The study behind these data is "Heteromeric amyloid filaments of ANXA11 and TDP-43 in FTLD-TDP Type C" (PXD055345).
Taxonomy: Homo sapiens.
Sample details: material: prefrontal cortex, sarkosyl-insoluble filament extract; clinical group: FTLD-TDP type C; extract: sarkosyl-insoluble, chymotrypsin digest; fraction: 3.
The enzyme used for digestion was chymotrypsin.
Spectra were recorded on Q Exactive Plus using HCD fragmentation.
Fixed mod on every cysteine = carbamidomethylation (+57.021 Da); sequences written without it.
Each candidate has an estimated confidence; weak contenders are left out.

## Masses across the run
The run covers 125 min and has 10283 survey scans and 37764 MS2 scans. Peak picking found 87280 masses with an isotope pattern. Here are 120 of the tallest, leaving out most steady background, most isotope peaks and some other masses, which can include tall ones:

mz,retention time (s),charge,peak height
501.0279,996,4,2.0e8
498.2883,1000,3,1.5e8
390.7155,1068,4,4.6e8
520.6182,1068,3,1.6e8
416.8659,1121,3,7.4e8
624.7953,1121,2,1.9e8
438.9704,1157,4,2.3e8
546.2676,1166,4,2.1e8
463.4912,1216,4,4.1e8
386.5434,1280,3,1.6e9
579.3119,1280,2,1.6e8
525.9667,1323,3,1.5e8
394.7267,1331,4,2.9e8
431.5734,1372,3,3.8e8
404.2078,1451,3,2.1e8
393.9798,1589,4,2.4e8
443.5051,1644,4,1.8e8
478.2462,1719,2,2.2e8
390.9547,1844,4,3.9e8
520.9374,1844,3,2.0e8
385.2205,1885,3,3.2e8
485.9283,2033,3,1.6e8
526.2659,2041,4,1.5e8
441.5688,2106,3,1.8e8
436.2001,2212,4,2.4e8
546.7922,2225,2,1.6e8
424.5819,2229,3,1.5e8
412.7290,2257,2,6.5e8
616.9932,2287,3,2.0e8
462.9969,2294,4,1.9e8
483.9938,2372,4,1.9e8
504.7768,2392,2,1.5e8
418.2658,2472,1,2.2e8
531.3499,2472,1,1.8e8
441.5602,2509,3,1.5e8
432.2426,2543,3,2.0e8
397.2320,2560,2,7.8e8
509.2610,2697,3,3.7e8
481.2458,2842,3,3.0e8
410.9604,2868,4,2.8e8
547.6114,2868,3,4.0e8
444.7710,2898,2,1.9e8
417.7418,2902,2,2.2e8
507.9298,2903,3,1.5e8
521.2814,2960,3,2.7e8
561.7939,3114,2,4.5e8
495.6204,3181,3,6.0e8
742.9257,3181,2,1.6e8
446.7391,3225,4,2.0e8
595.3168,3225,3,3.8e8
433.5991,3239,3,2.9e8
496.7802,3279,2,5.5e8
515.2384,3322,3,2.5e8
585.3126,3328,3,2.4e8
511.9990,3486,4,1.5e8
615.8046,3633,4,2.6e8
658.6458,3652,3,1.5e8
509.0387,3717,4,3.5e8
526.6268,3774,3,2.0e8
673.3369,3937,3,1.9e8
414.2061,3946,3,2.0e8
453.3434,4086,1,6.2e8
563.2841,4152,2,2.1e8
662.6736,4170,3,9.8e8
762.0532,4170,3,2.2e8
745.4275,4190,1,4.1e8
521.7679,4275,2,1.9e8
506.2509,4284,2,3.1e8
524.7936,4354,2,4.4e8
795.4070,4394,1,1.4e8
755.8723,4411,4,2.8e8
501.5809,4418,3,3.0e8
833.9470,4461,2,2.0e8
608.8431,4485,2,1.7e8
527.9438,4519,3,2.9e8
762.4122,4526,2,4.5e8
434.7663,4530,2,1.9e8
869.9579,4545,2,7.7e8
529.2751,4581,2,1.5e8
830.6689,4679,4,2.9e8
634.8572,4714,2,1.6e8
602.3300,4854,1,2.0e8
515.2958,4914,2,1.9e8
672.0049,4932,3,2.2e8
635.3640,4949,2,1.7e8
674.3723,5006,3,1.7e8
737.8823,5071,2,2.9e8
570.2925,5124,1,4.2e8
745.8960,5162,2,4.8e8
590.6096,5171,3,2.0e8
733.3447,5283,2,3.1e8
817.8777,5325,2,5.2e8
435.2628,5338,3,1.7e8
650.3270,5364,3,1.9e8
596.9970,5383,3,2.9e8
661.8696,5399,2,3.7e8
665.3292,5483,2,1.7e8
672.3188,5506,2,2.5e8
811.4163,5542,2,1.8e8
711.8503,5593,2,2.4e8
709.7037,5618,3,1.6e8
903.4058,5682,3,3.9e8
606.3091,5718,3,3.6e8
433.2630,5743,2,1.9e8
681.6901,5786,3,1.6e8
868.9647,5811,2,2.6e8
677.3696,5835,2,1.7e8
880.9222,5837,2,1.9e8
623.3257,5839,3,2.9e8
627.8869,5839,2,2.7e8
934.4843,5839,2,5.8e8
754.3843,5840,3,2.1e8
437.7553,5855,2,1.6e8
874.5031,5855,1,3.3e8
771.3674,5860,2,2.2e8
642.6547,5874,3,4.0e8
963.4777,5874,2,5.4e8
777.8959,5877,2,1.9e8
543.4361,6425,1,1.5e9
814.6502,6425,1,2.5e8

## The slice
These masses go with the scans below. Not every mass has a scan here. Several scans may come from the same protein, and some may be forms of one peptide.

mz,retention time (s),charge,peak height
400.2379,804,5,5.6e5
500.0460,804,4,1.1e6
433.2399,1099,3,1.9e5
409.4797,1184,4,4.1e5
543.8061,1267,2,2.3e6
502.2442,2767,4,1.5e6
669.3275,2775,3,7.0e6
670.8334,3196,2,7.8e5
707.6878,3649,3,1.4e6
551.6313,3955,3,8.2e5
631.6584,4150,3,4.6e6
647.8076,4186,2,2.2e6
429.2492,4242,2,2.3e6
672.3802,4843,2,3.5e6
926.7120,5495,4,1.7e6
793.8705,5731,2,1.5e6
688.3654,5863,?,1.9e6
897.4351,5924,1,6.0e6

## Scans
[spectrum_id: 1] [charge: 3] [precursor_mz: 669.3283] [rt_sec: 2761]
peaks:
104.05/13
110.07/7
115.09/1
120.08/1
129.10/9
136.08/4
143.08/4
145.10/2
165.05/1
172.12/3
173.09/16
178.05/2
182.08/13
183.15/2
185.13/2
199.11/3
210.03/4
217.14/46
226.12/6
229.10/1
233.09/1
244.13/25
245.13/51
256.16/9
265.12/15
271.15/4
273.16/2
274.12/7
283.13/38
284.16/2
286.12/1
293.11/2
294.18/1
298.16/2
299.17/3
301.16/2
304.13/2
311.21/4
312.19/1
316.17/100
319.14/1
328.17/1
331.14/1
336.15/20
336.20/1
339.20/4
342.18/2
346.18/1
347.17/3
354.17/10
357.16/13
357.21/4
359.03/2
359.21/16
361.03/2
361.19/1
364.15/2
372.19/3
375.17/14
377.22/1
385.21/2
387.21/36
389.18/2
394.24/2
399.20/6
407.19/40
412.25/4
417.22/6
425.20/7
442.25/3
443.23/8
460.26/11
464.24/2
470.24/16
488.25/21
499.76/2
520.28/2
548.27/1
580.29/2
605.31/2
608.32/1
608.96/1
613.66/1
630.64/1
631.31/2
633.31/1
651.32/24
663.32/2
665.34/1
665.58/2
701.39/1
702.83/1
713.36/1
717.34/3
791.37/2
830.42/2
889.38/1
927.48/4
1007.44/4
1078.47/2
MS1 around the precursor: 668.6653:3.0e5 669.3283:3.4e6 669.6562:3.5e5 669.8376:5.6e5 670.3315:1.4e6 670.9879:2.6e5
What it could be:
#1 DLRGYGETDAPIHRQNY selected as M+1 [0.90]
Ion assignments: imm H (110.07), imm Y (136.08), y1 (182.08), y7++ (464.24), y8++ (499.76), y9-H2O++ (548.27), y4 (580.29), b5 (605.31), y16+++ (630.64), prec-NH3+++ (663.32), b13++ (713.36), y5 (717.34), b7 (791.37), y6 (830.42), y7 (927.48), b9 (1007.44), b10 (1078.47)

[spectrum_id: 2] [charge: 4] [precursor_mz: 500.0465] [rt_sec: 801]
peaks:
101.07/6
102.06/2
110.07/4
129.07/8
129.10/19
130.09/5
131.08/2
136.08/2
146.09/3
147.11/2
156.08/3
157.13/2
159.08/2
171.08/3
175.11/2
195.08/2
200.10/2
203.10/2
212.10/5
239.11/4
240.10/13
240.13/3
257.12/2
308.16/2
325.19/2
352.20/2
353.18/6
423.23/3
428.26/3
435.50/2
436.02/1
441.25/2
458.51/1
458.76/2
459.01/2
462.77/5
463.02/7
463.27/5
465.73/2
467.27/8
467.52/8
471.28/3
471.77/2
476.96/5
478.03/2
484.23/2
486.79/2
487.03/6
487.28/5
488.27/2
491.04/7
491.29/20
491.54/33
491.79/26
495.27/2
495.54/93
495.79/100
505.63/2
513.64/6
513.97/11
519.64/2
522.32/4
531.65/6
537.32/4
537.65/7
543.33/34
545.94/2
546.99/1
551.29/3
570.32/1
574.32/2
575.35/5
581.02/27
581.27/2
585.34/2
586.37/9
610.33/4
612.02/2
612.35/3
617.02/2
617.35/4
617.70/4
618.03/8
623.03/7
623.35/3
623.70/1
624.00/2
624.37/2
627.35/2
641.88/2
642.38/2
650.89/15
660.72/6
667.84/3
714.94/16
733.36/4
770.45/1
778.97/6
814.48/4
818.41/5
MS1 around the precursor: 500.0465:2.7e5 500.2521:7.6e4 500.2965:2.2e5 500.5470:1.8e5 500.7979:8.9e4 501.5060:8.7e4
What it could be:
#1 QQLAQKEKVERDRKKL [0.99]
Ion assignments: a1 (101.07), imm E (102.06), internal-AQ (200.10), b2-H2O (239.11), b2-NH3 (240.10), b2 (257.12), b3-H2O (352.20), b3-NH3 (353.18), b4-H2O (423.23), y14++++ (436.02), b4 (441.25), y11+++ (476.96), prec-H2O++++ (495.54), prec-NH3++++ (495.79), y12+++ (519.64), y8++ (522.32), y13+++ (543.33), b5-H2O (551.29), y14+++ (581.02), y9++ (586.37), y15+++ (623.70), y10-H2O++ (641.88), y10-NH3++ (642.38), y10++ (650.89), y11++ (714.94), y12-NH3++ (770.45), y12++ (778.97), y13++ (814.48)

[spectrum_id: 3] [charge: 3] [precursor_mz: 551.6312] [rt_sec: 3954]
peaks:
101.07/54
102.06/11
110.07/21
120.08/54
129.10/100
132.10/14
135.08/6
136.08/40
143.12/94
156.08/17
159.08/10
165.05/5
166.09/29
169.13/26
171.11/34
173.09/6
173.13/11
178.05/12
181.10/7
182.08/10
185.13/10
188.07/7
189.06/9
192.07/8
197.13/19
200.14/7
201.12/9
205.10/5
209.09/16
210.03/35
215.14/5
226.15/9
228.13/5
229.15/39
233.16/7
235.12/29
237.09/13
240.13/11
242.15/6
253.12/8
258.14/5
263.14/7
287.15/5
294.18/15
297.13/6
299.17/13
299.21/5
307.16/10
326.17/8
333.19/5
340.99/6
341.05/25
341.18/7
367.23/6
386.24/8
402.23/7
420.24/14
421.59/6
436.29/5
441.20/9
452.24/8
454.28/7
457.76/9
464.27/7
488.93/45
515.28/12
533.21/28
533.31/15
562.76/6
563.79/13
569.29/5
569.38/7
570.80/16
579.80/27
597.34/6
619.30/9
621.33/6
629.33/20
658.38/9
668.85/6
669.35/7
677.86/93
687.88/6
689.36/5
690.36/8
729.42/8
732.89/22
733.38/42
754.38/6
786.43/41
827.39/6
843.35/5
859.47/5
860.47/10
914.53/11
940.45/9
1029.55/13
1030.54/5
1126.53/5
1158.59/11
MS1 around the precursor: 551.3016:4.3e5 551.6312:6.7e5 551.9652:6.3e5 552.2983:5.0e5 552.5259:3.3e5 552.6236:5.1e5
What it could be:
#1 GIQPVEDKGACRLPL [0.99]
Ion assignments: imm Q (101.07), imm E (102.06), y1 (132.10), a2 (143.12), b2 (171.11), y2 (229.15), b3 (299.17), internal-PVE (326.17), internal-PVED (441.20), y12+++ (452.24), y8++ (457.76), y9++ (515.28), internal-PVEDK (569.29), y10-H2O++ (570.80), y10++ (579.80), y11++ (629.33), y12-H2O++ (668.85), y12-NH3++ (669.35), y12++ (677.86), y13-H2O++ (732.89), y13-NH3++ (733.38), y7 (786.43), y8 (914.53), y9 (1029.55), y10 (1158.59)

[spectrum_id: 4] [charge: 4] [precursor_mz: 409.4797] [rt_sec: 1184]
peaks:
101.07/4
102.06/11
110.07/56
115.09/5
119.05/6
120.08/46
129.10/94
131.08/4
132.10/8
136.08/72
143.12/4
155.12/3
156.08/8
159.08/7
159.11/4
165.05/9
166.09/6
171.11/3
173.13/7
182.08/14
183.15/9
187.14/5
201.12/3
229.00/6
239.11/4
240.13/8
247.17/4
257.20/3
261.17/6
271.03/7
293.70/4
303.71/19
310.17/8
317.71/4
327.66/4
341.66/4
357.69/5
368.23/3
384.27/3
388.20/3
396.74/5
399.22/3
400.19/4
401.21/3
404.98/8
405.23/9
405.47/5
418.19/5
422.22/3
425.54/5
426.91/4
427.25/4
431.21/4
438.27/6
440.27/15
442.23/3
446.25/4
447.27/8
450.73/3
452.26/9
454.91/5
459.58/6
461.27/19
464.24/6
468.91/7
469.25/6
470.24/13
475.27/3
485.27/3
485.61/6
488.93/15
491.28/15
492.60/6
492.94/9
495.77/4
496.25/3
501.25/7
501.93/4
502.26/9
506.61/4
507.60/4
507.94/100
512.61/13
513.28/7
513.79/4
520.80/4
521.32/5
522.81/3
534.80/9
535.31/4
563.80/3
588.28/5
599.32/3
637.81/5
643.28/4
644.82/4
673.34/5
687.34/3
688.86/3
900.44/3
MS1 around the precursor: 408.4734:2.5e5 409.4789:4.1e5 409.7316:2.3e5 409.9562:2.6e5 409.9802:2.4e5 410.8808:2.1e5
What it could be:
#1 VKRHLTGEFEKKY [0.99]
Ion assignments: imm E (102.06), imm H (110.07), imm F (120.08), imm Y (136.08), y1 (182.08), b4++ (261.17), y2 (310.17), b5++ (317.71), y5++ (357.69), b6++ (368.23), b3 (384.27), b7++ (396.74), prec-H2O++++ (404.98), prec-H2O++++ isotope (405.23), y6++ (422.22), y3 (438.27), y7++ (450.73), b8-H2O++ (452.26), b8++ (461.27), y8++ (501.25), y12+++ (512.61), b4 (521.32), b9++ (534.80), b10++ (599.32), y7 (900.44)

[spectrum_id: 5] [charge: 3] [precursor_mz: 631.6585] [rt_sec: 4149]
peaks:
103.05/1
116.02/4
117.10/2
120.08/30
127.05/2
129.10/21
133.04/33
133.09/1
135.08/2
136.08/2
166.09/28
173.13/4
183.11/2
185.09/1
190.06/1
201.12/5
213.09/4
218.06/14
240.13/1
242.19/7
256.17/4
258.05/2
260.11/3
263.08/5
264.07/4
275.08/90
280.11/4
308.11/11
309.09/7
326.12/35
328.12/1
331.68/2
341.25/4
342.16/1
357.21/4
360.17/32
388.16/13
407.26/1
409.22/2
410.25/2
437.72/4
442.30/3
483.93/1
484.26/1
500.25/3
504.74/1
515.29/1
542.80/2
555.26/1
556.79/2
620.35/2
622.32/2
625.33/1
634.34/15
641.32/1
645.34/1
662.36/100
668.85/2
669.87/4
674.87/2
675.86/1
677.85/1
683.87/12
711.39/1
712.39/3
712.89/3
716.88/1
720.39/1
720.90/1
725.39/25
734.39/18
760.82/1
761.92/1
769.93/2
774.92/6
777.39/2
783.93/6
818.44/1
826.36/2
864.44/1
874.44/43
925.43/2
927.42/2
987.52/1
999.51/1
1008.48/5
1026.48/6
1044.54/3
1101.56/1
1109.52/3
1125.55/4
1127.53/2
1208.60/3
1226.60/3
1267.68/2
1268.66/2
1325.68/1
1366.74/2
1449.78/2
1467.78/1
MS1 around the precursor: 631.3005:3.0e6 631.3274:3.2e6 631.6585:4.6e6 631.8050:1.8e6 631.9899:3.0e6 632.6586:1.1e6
What it could be:
#1 IKVTPQREEGEVTVCF selected as M+1 [0.99]
Ion assignments: imm F (120.08), imm C(cam) (133.04), y1 (166.09), b2 (242.19), y2-H2O (308.11), y2 (326.12), b3 (341.25), b4 (442.30), prec-H2O+++ (625.33), b11++ (634.34), b12-H2O++ (674.87), b12++ (683.87), b13-H2O++ (725.39), b13++ (734.39), b14-H2O++ (774.92), b14++ (783.93), b12 (1366.74), b13-H2O (1449.78), b13 (1467.78)

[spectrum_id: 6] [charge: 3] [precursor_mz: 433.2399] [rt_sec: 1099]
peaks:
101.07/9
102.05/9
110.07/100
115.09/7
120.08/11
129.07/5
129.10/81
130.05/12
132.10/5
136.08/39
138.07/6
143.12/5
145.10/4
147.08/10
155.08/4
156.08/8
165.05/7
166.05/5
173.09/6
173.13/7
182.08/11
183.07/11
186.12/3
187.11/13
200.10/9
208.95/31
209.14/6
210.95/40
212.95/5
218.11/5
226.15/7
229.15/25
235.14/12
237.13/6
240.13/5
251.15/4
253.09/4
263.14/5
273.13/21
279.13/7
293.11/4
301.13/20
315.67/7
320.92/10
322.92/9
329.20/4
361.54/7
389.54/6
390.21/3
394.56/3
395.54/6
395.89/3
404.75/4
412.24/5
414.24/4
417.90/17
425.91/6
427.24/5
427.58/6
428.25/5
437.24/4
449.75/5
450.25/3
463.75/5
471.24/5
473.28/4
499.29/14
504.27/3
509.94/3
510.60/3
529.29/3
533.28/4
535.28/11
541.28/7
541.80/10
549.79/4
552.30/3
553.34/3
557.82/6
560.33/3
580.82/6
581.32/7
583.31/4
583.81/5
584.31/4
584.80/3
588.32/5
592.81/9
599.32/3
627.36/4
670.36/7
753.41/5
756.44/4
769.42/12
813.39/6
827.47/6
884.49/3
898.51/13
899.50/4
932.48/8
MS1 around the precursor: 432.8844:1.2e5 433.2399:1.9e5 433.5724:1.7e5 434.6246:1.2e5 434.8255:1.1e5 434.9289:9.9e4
What it could be:
#1 HYVAAGERGKPL [0.99]
Ion assignments: imm E (102.05), imm H (110.07), y1 (132.10), imm Y (136.08), internal-AAG (200.10), y2 (229.15), a2 (273.13), b2 (301.13), y8++ (414.24), prec-H2O+++ (427.24), y9++ (449.75), b4 (471.24), y10++ (499.29), b10++ (535.28), y5-NH3 (553.34), y11++ (580.82), y11++ isotope (581.32), b11++ (583.81), y7 (756.44), y8 (827.47), y9 (898.51)

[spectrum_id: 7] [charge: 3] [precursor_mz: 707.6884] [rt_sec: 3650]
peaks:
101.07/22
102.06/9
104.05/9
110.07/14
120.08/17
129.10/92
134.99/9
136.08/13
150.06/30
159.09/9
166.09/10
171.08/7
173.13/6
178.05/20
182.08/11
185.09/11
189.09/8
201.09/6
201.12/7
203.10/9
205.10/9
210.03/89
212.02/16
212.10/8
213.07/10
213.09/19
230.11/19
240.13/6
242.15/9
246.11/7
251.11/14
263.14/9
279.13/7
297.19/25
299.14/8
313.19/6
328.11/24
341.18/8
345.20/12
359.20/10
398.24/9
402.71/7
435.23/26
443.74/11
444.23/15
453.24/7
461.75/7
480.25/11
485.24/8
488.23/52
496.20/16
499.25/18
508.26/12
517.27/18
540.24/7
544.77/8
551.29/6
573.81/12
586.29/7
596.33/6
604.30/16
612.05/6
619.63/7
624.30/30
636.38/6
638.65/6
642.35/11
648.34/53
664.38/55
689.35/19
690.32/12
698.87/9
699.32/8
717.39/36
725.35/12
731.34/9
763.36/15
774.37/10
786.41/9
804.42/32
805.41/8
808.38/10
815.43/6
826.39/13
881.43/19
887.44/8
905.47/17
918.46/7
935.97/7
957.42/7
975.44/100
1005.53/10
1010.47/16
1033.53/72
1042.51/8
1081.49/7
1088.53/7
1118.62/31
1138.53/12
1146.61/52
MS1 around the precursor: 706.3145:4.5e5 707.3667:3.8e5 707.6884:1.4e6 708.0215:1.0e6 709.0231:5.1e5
What it could be:
#1 STRATSISTQLPDDPAKTTM [0.99]
Ion assignments: imm Q (101.07), imm M (104.05), y1 (150.06), b2-H2O (171.08), internal-SI-CO (173.13), internal-PD-CO (185.09), b2 (189.09), internal-SI (201.12), internal-TT (203.10), internal-TQ-H2O (212.10), internal-PD (213.09), internal-TQ (230.11), internal-QL (242.15), y2 (251.11), internal-PAK (297.19), internal-PDD (328.11), b7++ (359.20), internal-PAKT (398.24), b8++ (402.71), b9-H2O++ (444.23), y4 (480.25), y9++ (488.23), internal-PDDPA (496.20), b10-H2O++ (508.26), b5 (517.27), y10++ (544.77), y5 (551.29), b11++ (573.81), b6-H2O (586.29), b6 (604.30), internal-PDDPAK (624.30), y6 (648.34), b7 (717.39), y7 (763.36), b8-H2O (786.41), b8 (804.42), b9 (905.47), b18++ (935.97), y9 (975.44), a10 (1005.53), b10 (1033.53), y10 (1088.53), a11 (1118.62), b11 (1146.61)

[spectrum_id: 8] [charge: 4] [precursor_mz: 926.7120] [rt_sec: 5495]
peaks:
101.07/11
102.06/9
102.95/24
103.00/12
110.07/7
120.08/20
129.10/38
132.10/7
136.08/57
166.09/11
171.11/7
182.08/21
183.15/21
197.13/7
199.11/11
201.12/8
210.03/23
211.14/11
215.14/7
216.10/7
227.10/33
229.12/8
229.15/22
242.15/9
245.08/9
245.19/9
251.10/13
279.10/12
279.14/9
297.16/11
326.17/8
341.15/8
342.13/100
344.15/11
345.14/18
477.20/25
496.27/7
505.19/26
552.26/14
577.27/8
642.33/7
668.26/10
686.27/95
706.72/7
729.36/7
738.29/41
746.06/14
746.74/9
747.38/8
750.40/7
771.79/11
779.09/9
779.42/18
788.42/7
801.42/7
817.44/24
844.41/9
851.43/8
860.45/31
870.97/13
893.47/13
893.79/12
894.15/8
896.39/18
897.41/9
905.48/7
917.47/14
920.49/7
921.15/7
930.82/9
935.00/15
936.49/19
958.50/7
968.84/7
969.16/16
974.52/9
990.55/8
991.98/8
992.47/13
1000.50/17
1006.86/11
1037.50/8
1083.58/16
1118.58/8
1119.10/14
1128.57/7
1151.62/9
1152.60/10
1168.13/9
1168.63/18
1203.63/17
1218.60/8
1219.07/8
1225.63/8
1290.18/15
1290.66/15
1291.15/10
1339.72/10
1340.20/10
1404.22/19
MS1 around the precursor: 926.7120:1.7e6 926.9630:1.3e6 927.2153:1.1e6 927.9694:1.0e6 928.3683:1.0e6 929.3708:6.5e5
What it could be:
#1 AGLSLKEGEDQKEIKIEPAQAVDEVEPLPEDYY selected as M+1 [0.85]
Ion assignments: a2 (101.07), imm E (102.06), imm Y (136.08), y1 (182.08), b3 (242.15), internal-PAQ (297.16), internal-VEP (326.17), internal-PED (342.13), internal-VDE (344.15), y2 (345.14), internal-PEDY (505.19), internal-PLPED (552.26), y5-H2O (668.26), y5 (686.27), b21+++ (746.06), b22+++ (779.09), b22+++ isotope (779.42), b23+++ (817.44), b24+++ (860.45), b25+++ (893.47), y7 (896.39), b17++ (935.00), b26+++ (936.49), b27+++ (968.84), b18-H2O++ (974.52), b10 (1000.50), b21++ (1118.58), b11 (1128.57), b22++ (1168.13), b22++ isotope (1168.63), b23++ (1225.63), b24++ (1290.18), b25++ (1339.72), b26++ (1404.22)

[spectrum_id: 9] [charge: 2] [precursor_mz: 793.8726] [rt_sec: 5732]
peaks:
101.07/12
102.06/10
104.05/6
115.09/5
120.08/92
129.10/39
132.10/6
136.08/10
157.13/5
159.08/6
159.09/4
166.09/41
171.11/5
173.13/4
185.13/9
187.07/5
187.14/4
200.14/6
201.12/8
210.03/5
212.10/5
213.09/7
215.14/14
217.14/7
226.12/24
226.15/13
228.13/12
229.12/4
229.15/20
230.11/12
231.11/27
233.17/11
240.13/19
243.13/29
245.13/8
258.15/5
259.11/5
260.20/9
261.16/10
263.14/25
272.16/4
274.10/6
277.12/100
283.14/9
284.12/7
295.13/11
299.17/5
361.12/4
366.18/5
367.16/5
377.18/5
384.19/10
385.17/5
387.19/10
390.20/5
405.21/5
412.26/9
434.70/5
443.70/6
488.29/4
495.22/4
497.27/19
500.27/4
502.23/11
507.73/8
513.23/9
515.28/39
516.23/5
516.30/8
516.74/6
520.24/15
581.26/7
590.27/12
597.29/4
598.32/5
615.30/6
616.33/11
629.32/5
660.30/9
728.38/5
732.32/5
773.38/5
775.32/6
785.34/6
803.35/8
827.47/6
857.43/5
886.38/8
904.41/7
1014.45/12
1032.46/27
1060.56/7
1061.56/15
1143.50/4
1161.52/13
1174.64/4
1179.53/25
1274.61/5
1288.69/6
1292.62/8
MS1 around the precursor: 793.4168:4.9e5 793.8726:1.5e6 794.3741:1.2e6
What it could be:
#1 EKFDPDATQFIEF [0.99]
Ion assignments: imm Q (101.07), a1 (102.06), imm F (120.08), internal-DA-CO (159.08), y1 (166.09), internal-DA (187.07), internal-TQ-H2O (212.10), internal-DP (213.09), internal-IE-CO (215.14), internal-TQ (230.11), b2-H2O (240.13), internal-IE (243.13), b2 (258.15), internal-FI (261.16), y2-H2O (277.12), internal-PDA (284.12), y2 (295.13), internal-TQF (377.18), internal-PDAT (385.17), y3-H2O (390.20), b3 (405.21), b8-H2O++ (443.70), b4-H2O (502.23), b9-H2O++ (507.73), internal-PDATQ (513.23), b9++ (516.74), b4 (520.24), b10-H2O++ (581.26), b10++ (590.27), internal-PDATQF (660.30), b6 (732.32), b7 (803.35), b8 (904.41), b9-H2O (1014.45), b9 (1032.46), b10-H2O (1161.52), b10 (1179.53), b11-H2O (1274.61), b11 (1292.62)

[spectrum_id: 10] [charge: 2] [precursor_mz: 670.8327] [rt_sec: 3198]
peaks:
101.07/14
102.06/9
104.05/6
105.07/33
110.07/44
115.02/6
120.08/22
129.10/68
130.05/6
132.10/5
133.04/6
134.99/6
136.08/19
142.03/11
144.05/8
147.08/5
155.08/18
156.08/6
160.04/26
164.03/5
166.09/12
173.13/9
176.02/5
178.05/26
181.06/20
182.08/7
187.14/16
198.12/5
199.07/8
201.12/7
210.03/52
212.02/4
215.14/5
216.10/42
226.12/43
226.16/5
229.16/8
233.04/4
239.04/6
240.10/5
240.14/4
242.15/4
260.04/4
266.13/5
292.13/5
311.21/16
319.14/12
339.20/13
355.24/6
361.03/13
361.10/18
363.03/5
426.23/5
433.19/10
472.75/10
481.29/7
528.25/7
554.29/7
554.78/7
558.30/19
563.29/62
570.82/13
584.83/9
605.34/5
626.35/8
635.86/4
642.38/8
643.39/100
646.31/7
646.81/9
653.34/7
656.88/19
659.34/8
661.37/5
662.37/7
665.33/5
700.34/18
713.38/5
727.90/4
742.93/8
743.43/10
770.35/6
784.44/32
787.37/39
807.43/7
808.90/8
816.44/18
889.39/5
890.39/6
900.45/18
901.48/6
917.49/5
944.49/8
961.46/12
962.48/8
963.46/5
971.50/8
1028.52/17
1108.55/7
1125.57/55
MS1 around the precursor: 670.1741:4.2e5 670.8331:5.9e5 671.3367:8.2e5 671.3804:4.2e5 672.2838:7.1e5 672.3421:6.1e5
What it could be:
#1 SQPGALSGPINHY [0.99]
Ion assignments: imm Q (101.07), imm H (110.07), imm Y (136.08), y1 (182.08), b2-NH3 (199.07), b2 (216.10), internal-PGA (226.12), internal-GAL (242.15), y2 (319.14), internal-PGAL (339.20), internal-PGALS (426.23), y3 (433.19), b6 (554.29), y11-NH3++ (554.78), y11++ (563.29), y6 (700.34), y7-NH3 (770.35), y7 (787.37), y8 (900.45), y9 (971.50), y10 (1028.52), y11-NH3 (1108.55), y11 (1125.57)

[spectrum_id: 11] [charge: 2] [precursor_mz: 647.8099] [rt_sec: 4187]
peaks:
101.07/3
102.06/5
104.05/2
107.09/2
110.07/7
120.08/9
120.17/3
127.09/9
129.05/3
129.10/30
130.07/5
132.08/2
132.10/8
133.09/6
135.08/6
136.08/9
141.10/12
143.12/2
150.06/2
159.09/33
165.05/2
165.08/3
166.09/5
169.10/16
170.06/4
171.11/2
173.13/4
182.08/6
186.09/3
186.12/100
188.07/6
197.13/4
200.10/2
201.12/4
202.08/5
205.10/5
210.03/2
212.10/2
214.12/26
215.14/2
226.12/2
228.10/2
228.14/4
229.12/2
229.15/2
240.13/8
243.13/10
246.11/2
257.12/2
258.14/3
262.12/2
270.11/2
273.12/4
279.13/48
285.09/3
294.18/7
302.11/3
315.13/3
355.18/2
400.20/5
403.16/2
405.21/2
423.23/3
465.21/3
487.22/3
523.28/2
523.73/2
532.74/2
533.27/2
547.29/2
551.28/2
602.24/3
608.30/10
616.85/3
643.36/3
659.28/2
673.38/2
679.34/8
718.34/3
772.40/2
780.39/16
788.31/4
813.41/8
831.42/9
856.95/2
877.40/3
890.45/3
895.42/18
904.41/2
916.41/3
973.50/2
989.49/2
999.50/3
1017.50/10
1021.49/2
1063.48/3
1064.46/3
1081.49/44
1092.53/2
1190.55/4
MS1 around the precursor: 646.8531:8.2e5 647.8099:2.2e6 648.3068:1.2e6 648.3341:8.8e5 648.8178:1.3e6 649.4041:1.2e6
What it could be:
#1 NVWDTAGQEKF [0.99]
Ion assignments: imm Q (101.07), imm E (102.06), imm F (120.08), imm W (159.09), y1 (166.09), internal-GQ (186.09), a2 (186.12), b2 (214.12), internal-EK-H2O (240.13), internal-AGQ (257.12), internal-EK (258.14), y2 (294.18), internal-WD (302.11), internal-GQE (315.13), b3 (400.20), internal-WDT (403.16), y3-H2O (405.21), y3 (423.23), y9-NH3++ (532.74), y4-H2O (533.27), y4 (551.28), y5 (608.30), y6 (679.34), y7 (780.39), y8-H2O (877.40), y8 (895.42), y9-H2O (1063.48), y9-NH3 (1064.46), y9 (1081.49)

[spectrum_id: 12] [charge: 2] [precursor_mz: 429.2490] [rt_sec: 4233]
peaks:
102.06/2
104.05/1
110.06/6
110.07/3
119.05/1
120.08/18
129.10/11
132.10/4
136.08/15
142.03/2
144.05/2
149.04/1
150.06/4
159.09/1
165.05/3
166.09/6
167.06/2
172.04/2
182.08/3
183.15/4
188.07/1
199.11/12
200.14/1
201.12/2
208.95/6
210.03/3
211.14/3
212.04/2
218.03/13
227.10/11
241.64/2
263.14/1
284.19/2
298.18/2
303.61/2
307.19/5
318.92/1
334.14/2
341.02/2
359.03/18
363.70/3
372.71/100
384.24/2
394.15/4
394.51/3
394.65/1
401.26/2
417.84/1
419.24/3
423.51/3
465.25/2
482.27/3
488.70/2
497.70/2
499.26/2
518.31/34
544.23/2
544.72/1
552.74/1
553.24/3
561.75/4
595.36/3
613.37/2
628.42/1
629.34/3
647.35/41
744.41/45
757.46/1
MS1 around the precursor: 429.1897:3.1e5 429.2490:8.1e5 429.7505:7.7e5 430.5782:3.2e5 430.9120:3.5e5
What it could be:
#1 IPEVRIM [0.99]
Ion assignments: imm E (102.06), imm M (104.05), y1 (150.06), a2 (183.15), internal-PE-CO (199.11), b2 (211.14), internal-PE (227.10), y2 (263.14), b5++ (298.18), y6-H2O++ (363.70), y6++ (372.71), y3 (419.24), internal-PEVR (482.27), y4 (518.31), b5 (595.36), y5-H2O (629.34), y5 (647.35), y6 (744.41)

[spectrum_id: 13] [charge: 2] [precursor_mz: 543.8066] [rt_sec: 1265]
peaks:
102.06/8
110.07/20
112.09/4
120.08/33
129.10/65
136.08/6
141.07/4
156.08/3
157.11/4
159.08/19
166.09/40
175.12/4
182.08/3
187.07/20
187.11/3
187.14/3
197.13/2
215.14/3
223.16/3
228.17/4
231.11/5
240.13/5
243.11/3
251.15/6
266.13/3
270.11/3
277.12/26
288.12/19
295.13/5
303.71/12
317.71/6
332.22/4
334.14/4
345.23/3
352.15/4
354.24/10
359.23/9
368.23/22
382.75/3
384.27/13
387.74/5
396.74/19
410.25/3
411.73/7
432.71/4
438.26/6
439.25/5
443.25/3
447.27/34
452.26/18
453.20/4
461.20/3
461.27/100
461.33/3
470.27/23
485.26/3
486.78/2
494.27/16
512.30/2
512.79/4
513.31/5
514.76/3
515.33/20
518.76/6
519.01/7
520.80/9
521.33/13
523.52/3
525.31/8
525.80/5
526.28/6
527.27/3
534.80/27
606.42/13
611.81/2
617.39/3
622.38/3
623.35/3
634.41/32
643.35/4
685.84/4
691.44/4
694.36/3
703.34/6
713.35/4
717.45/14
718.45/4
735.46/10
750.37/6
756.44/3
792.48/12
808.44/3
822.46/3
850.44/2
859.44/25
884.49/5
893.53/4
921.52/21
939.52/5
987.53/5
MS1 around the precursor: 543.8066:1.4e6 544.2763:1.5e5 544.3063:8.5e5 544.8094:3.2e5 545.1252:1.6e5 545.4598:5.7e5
Compared with scan 4, this peptide measures about 548.29 Da lighter. The peaks in common include that scan's b3, b4, b5++, b6++, b7++ and b8++. Shifted by that mass: scan 4's y7 to 352.15 (y3 here).
What it could be:
#1 VKRHLTGEF [0.99]
Ion assignments: imm E (102.06), imm H (110.07), imm R-NH3 (112.09), imm F (120.08), internal-TG-H2O (141.07), internal-TG (159.08), y1 (166.09), internal-GE (187.07), internal-LT-CO (187.14), internal-LT-H2O (197.13), internal-LT (215.14), internal-HL-CO (223.16), b2 (228.17), internal-HL (251.15), internal-TGE-H2O (270.11), y2-H2O (277.12), internal-TGE (288.12), y2 (295.13), b5++ (317.71), y3-H2O (334.14), y3 (352.15), b6-H2O++ (359.23), b6++ (368.23), b3 (384.27), b7-H2O++ (387.74), b7++ (396.74), b8-H2O++ (452.26), y4 (453.20), b8++ (461.27), y8-H2O++ (485.26), y8++ (494.27), b4 (521.33), prec-H2O++ (534.80), a5 (606.42), b5-NH3 (617.39), b5 (634.41), y6 (703.34), b6-H2O (717.45), b6 (735.46), b7 (792.48), y7 (859.44), a8 (893.53), b8 (921.52)

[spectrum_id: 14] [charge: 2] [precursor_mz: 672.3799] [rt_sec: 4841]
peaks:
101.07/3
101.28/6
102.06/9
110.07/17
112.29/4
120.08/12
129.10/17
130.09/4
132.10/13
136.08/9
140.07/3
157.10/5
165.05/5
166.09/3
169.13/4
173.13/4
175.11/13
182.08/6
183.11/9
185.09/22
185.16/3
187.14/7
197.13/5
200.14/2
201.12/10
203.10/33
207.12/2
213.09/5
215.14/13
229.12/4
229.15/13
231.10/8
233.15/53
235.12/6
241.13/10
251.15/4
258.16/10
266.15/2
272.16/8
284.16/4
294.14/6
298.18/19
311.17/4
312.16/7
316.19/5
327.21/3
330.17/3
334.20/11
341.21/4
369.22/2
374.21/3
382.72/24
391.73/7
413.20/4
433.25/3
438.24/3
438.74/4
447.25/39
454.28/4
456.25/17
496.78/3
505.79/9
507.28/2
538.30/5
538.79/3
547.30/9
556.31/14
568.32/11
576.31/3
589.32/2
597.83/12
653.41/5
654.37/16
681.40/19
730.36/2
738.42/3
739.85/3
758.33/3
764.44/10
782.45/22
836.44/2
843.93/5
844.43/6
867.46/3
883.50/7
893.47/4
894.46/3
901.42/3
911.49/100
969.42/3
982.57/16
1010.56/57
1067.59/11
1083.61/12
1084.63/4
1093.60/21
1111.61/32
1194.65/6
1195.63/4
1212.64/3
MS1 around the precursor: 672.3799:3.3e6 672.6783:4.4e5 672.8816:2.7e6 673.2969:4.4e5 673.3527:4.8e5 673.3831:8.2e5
What it could be:
#1 TRPVNLTEVTTL [0.99]
Ion assignments: imm E (102.06), y1 (132.10), internal-PV-CO (169.13), internal-VT-CO (173.13), internal-TT-CO (175.11), internal-VT-H2O (183.11), internal-TT-H2O (185.09), internal-PV (197.13), internal-VT (201.12), internal-TT (203.10), internal-TE-H2O (213.09), y2-H2O (215.14), internal-EV (229.12), internal-TE (231.10), y2 (233.15), b2-NH3 (241.13), b2 (258.16), internal-PVN (311.17), internal-TEV-H2O (312.16), y3-H2O (316.19), internal-TEV (330.17), y3 (334.20), b6++ (341.21), b7-H2O++ (382.72), b7++ (391.73), b8-H2O++ (447.25), b4 (454.28), b8++ (456.25), b9-H2O++ (496.78), b9++ (505.79), b10-H2O++ (547.30), b10++ (556.31), b5 (568.32), b11-H2O++ (597.83), a6 (653.41), b6 (681.40), b7-H2O (764.44), b7 (782.45), a8 (883.50), b8-NH3 (894.46), b8 (911.49), a9 (982.57), b9 (1010.56), a10 (1083.61), b10-H2O (1093.60), b10 (1111.61), b11-H2O (1194.65), b11-NH3 (1195.63)

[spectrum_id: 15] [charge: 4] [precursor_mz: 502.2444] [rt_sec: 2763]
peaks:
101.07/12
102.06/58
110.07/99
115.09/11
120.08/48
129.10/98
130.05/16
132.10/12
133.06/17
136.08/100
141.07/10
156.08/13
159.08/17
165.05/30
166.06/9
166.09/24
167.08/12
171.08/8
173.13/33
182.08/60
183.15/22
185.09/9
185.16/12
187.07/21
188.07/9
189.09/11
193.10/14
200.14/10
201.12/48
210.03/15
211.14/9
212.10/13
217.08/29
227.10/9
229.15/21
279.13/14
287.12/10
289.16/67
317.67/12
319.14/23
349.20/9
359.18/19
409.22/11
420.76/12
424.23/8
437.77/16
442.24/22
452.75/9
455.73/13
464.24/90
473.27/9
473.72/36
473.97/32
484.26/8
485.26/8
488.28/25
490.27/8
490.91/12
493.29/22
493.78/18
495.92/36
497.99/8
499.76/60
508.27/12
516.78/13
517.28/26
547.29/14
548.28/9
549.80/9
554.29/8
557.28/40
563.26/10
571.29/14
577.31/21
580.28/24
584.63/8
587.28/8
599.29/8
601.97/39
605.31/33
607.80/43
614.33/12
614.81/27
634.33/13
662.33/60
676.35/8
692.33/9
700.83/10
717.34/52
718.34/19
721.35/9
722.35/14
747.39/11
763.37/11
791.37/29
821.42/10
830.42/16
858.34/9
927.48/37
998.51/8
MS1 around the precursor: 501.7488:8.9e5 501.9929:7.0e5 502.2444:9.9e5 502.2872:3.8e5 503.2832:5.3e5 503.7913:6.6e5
What it could be:
#1 DLRGYGETDAPIHRQNY selected as M+1 [0.99]
Ion assignments: imm Q (101.07), imm E (102.06), imm H (110.07), imm Y (136.08), y1 (182.08), a2 (201.12), y5++ (359.18), b4-H2O (424.23), b4 (442.24), y7-NH3++ (455.73), y7++ (464.24), y8++ (499.76), y9++ (557.28), y4-NH3 (563.26), a5 (577.31), y4 (580.28), b5 (605.31), y10++ (607.80), a6 (634.33), b6 (662.33), y12++ (700.83), y5 (717.34), a7 (763.37), b7 (791.37), y6 (830.42), y7 (927.48), y8 (998.51)

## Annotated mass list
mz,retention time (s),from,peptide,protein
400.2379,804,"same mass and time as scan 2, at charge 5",QQLAQKEKVERDRKKL,DCTN4
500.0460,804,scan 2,QQLAQKEKVERDRKKL,DCTN4
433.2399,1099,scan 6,HYVAAGERGKPL,EPHX4
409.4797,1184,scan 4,VKRHLTGEFEKKY,RAN
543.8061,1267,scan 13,VKRHLTGEF,RAN
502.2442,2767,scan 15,DLRGYGETDAPIHRQNY selected as M+1,EPHX4
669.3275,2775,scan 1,DLRGYGETDAPIHRQNY selected as M+1,EPHX4
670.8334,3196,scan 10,SQPGALSGPINHY,EPHX4
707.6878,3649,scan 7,STRATSISTQLPDDPAKTTM,DCTN4
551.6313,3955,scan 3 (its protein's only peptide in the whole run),GIQPVEDKGACRLPL,ATXN7L3B (rests on one peptide)
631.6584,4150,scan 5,IKVTPQREEGEVTVCF selected as M+1,DCTN4
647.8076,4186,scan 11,NVWDTAGQEKF,RAN
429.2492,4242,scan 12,IPEVRIM,DCTN4
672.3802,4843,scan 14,TRPVNLTEVTTL,DCTN4
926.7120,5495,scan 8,AGLSLKEGEDQKEIKIEPAQAVDEVEPLPEDYY selected as M+1,DCTN4
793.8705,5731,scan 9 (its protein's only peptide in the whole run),EKFDPDATQFIEF,SCN2A (or a close relative) (rests on one peptide)
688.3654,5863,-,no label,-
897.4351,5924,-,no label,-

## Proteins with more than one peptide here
- Scans 1, 6, 10 and 15: 3 peptides of Epoxide hydrolase 4 (EPHX4, Q8IUS5). These scans cover residues 84-95, 126-142 and 269-281 of its 362 residues.
- Scans 2, 5, 7, 8, 12 and 14: 6 peptides of Dynactin subunit 4 (DCTN4, Q9UJW0). These scans cover residues 84-103, 152-167, 201-245, 306-312 and 404-419 of its 460 residues.
- Scans 4, 11 and 13: 3 peptides of GTP-binding nuclear protein Ran (RAN, P62826). These scans cover residues 27-39 and 62-72 of its 216 residues.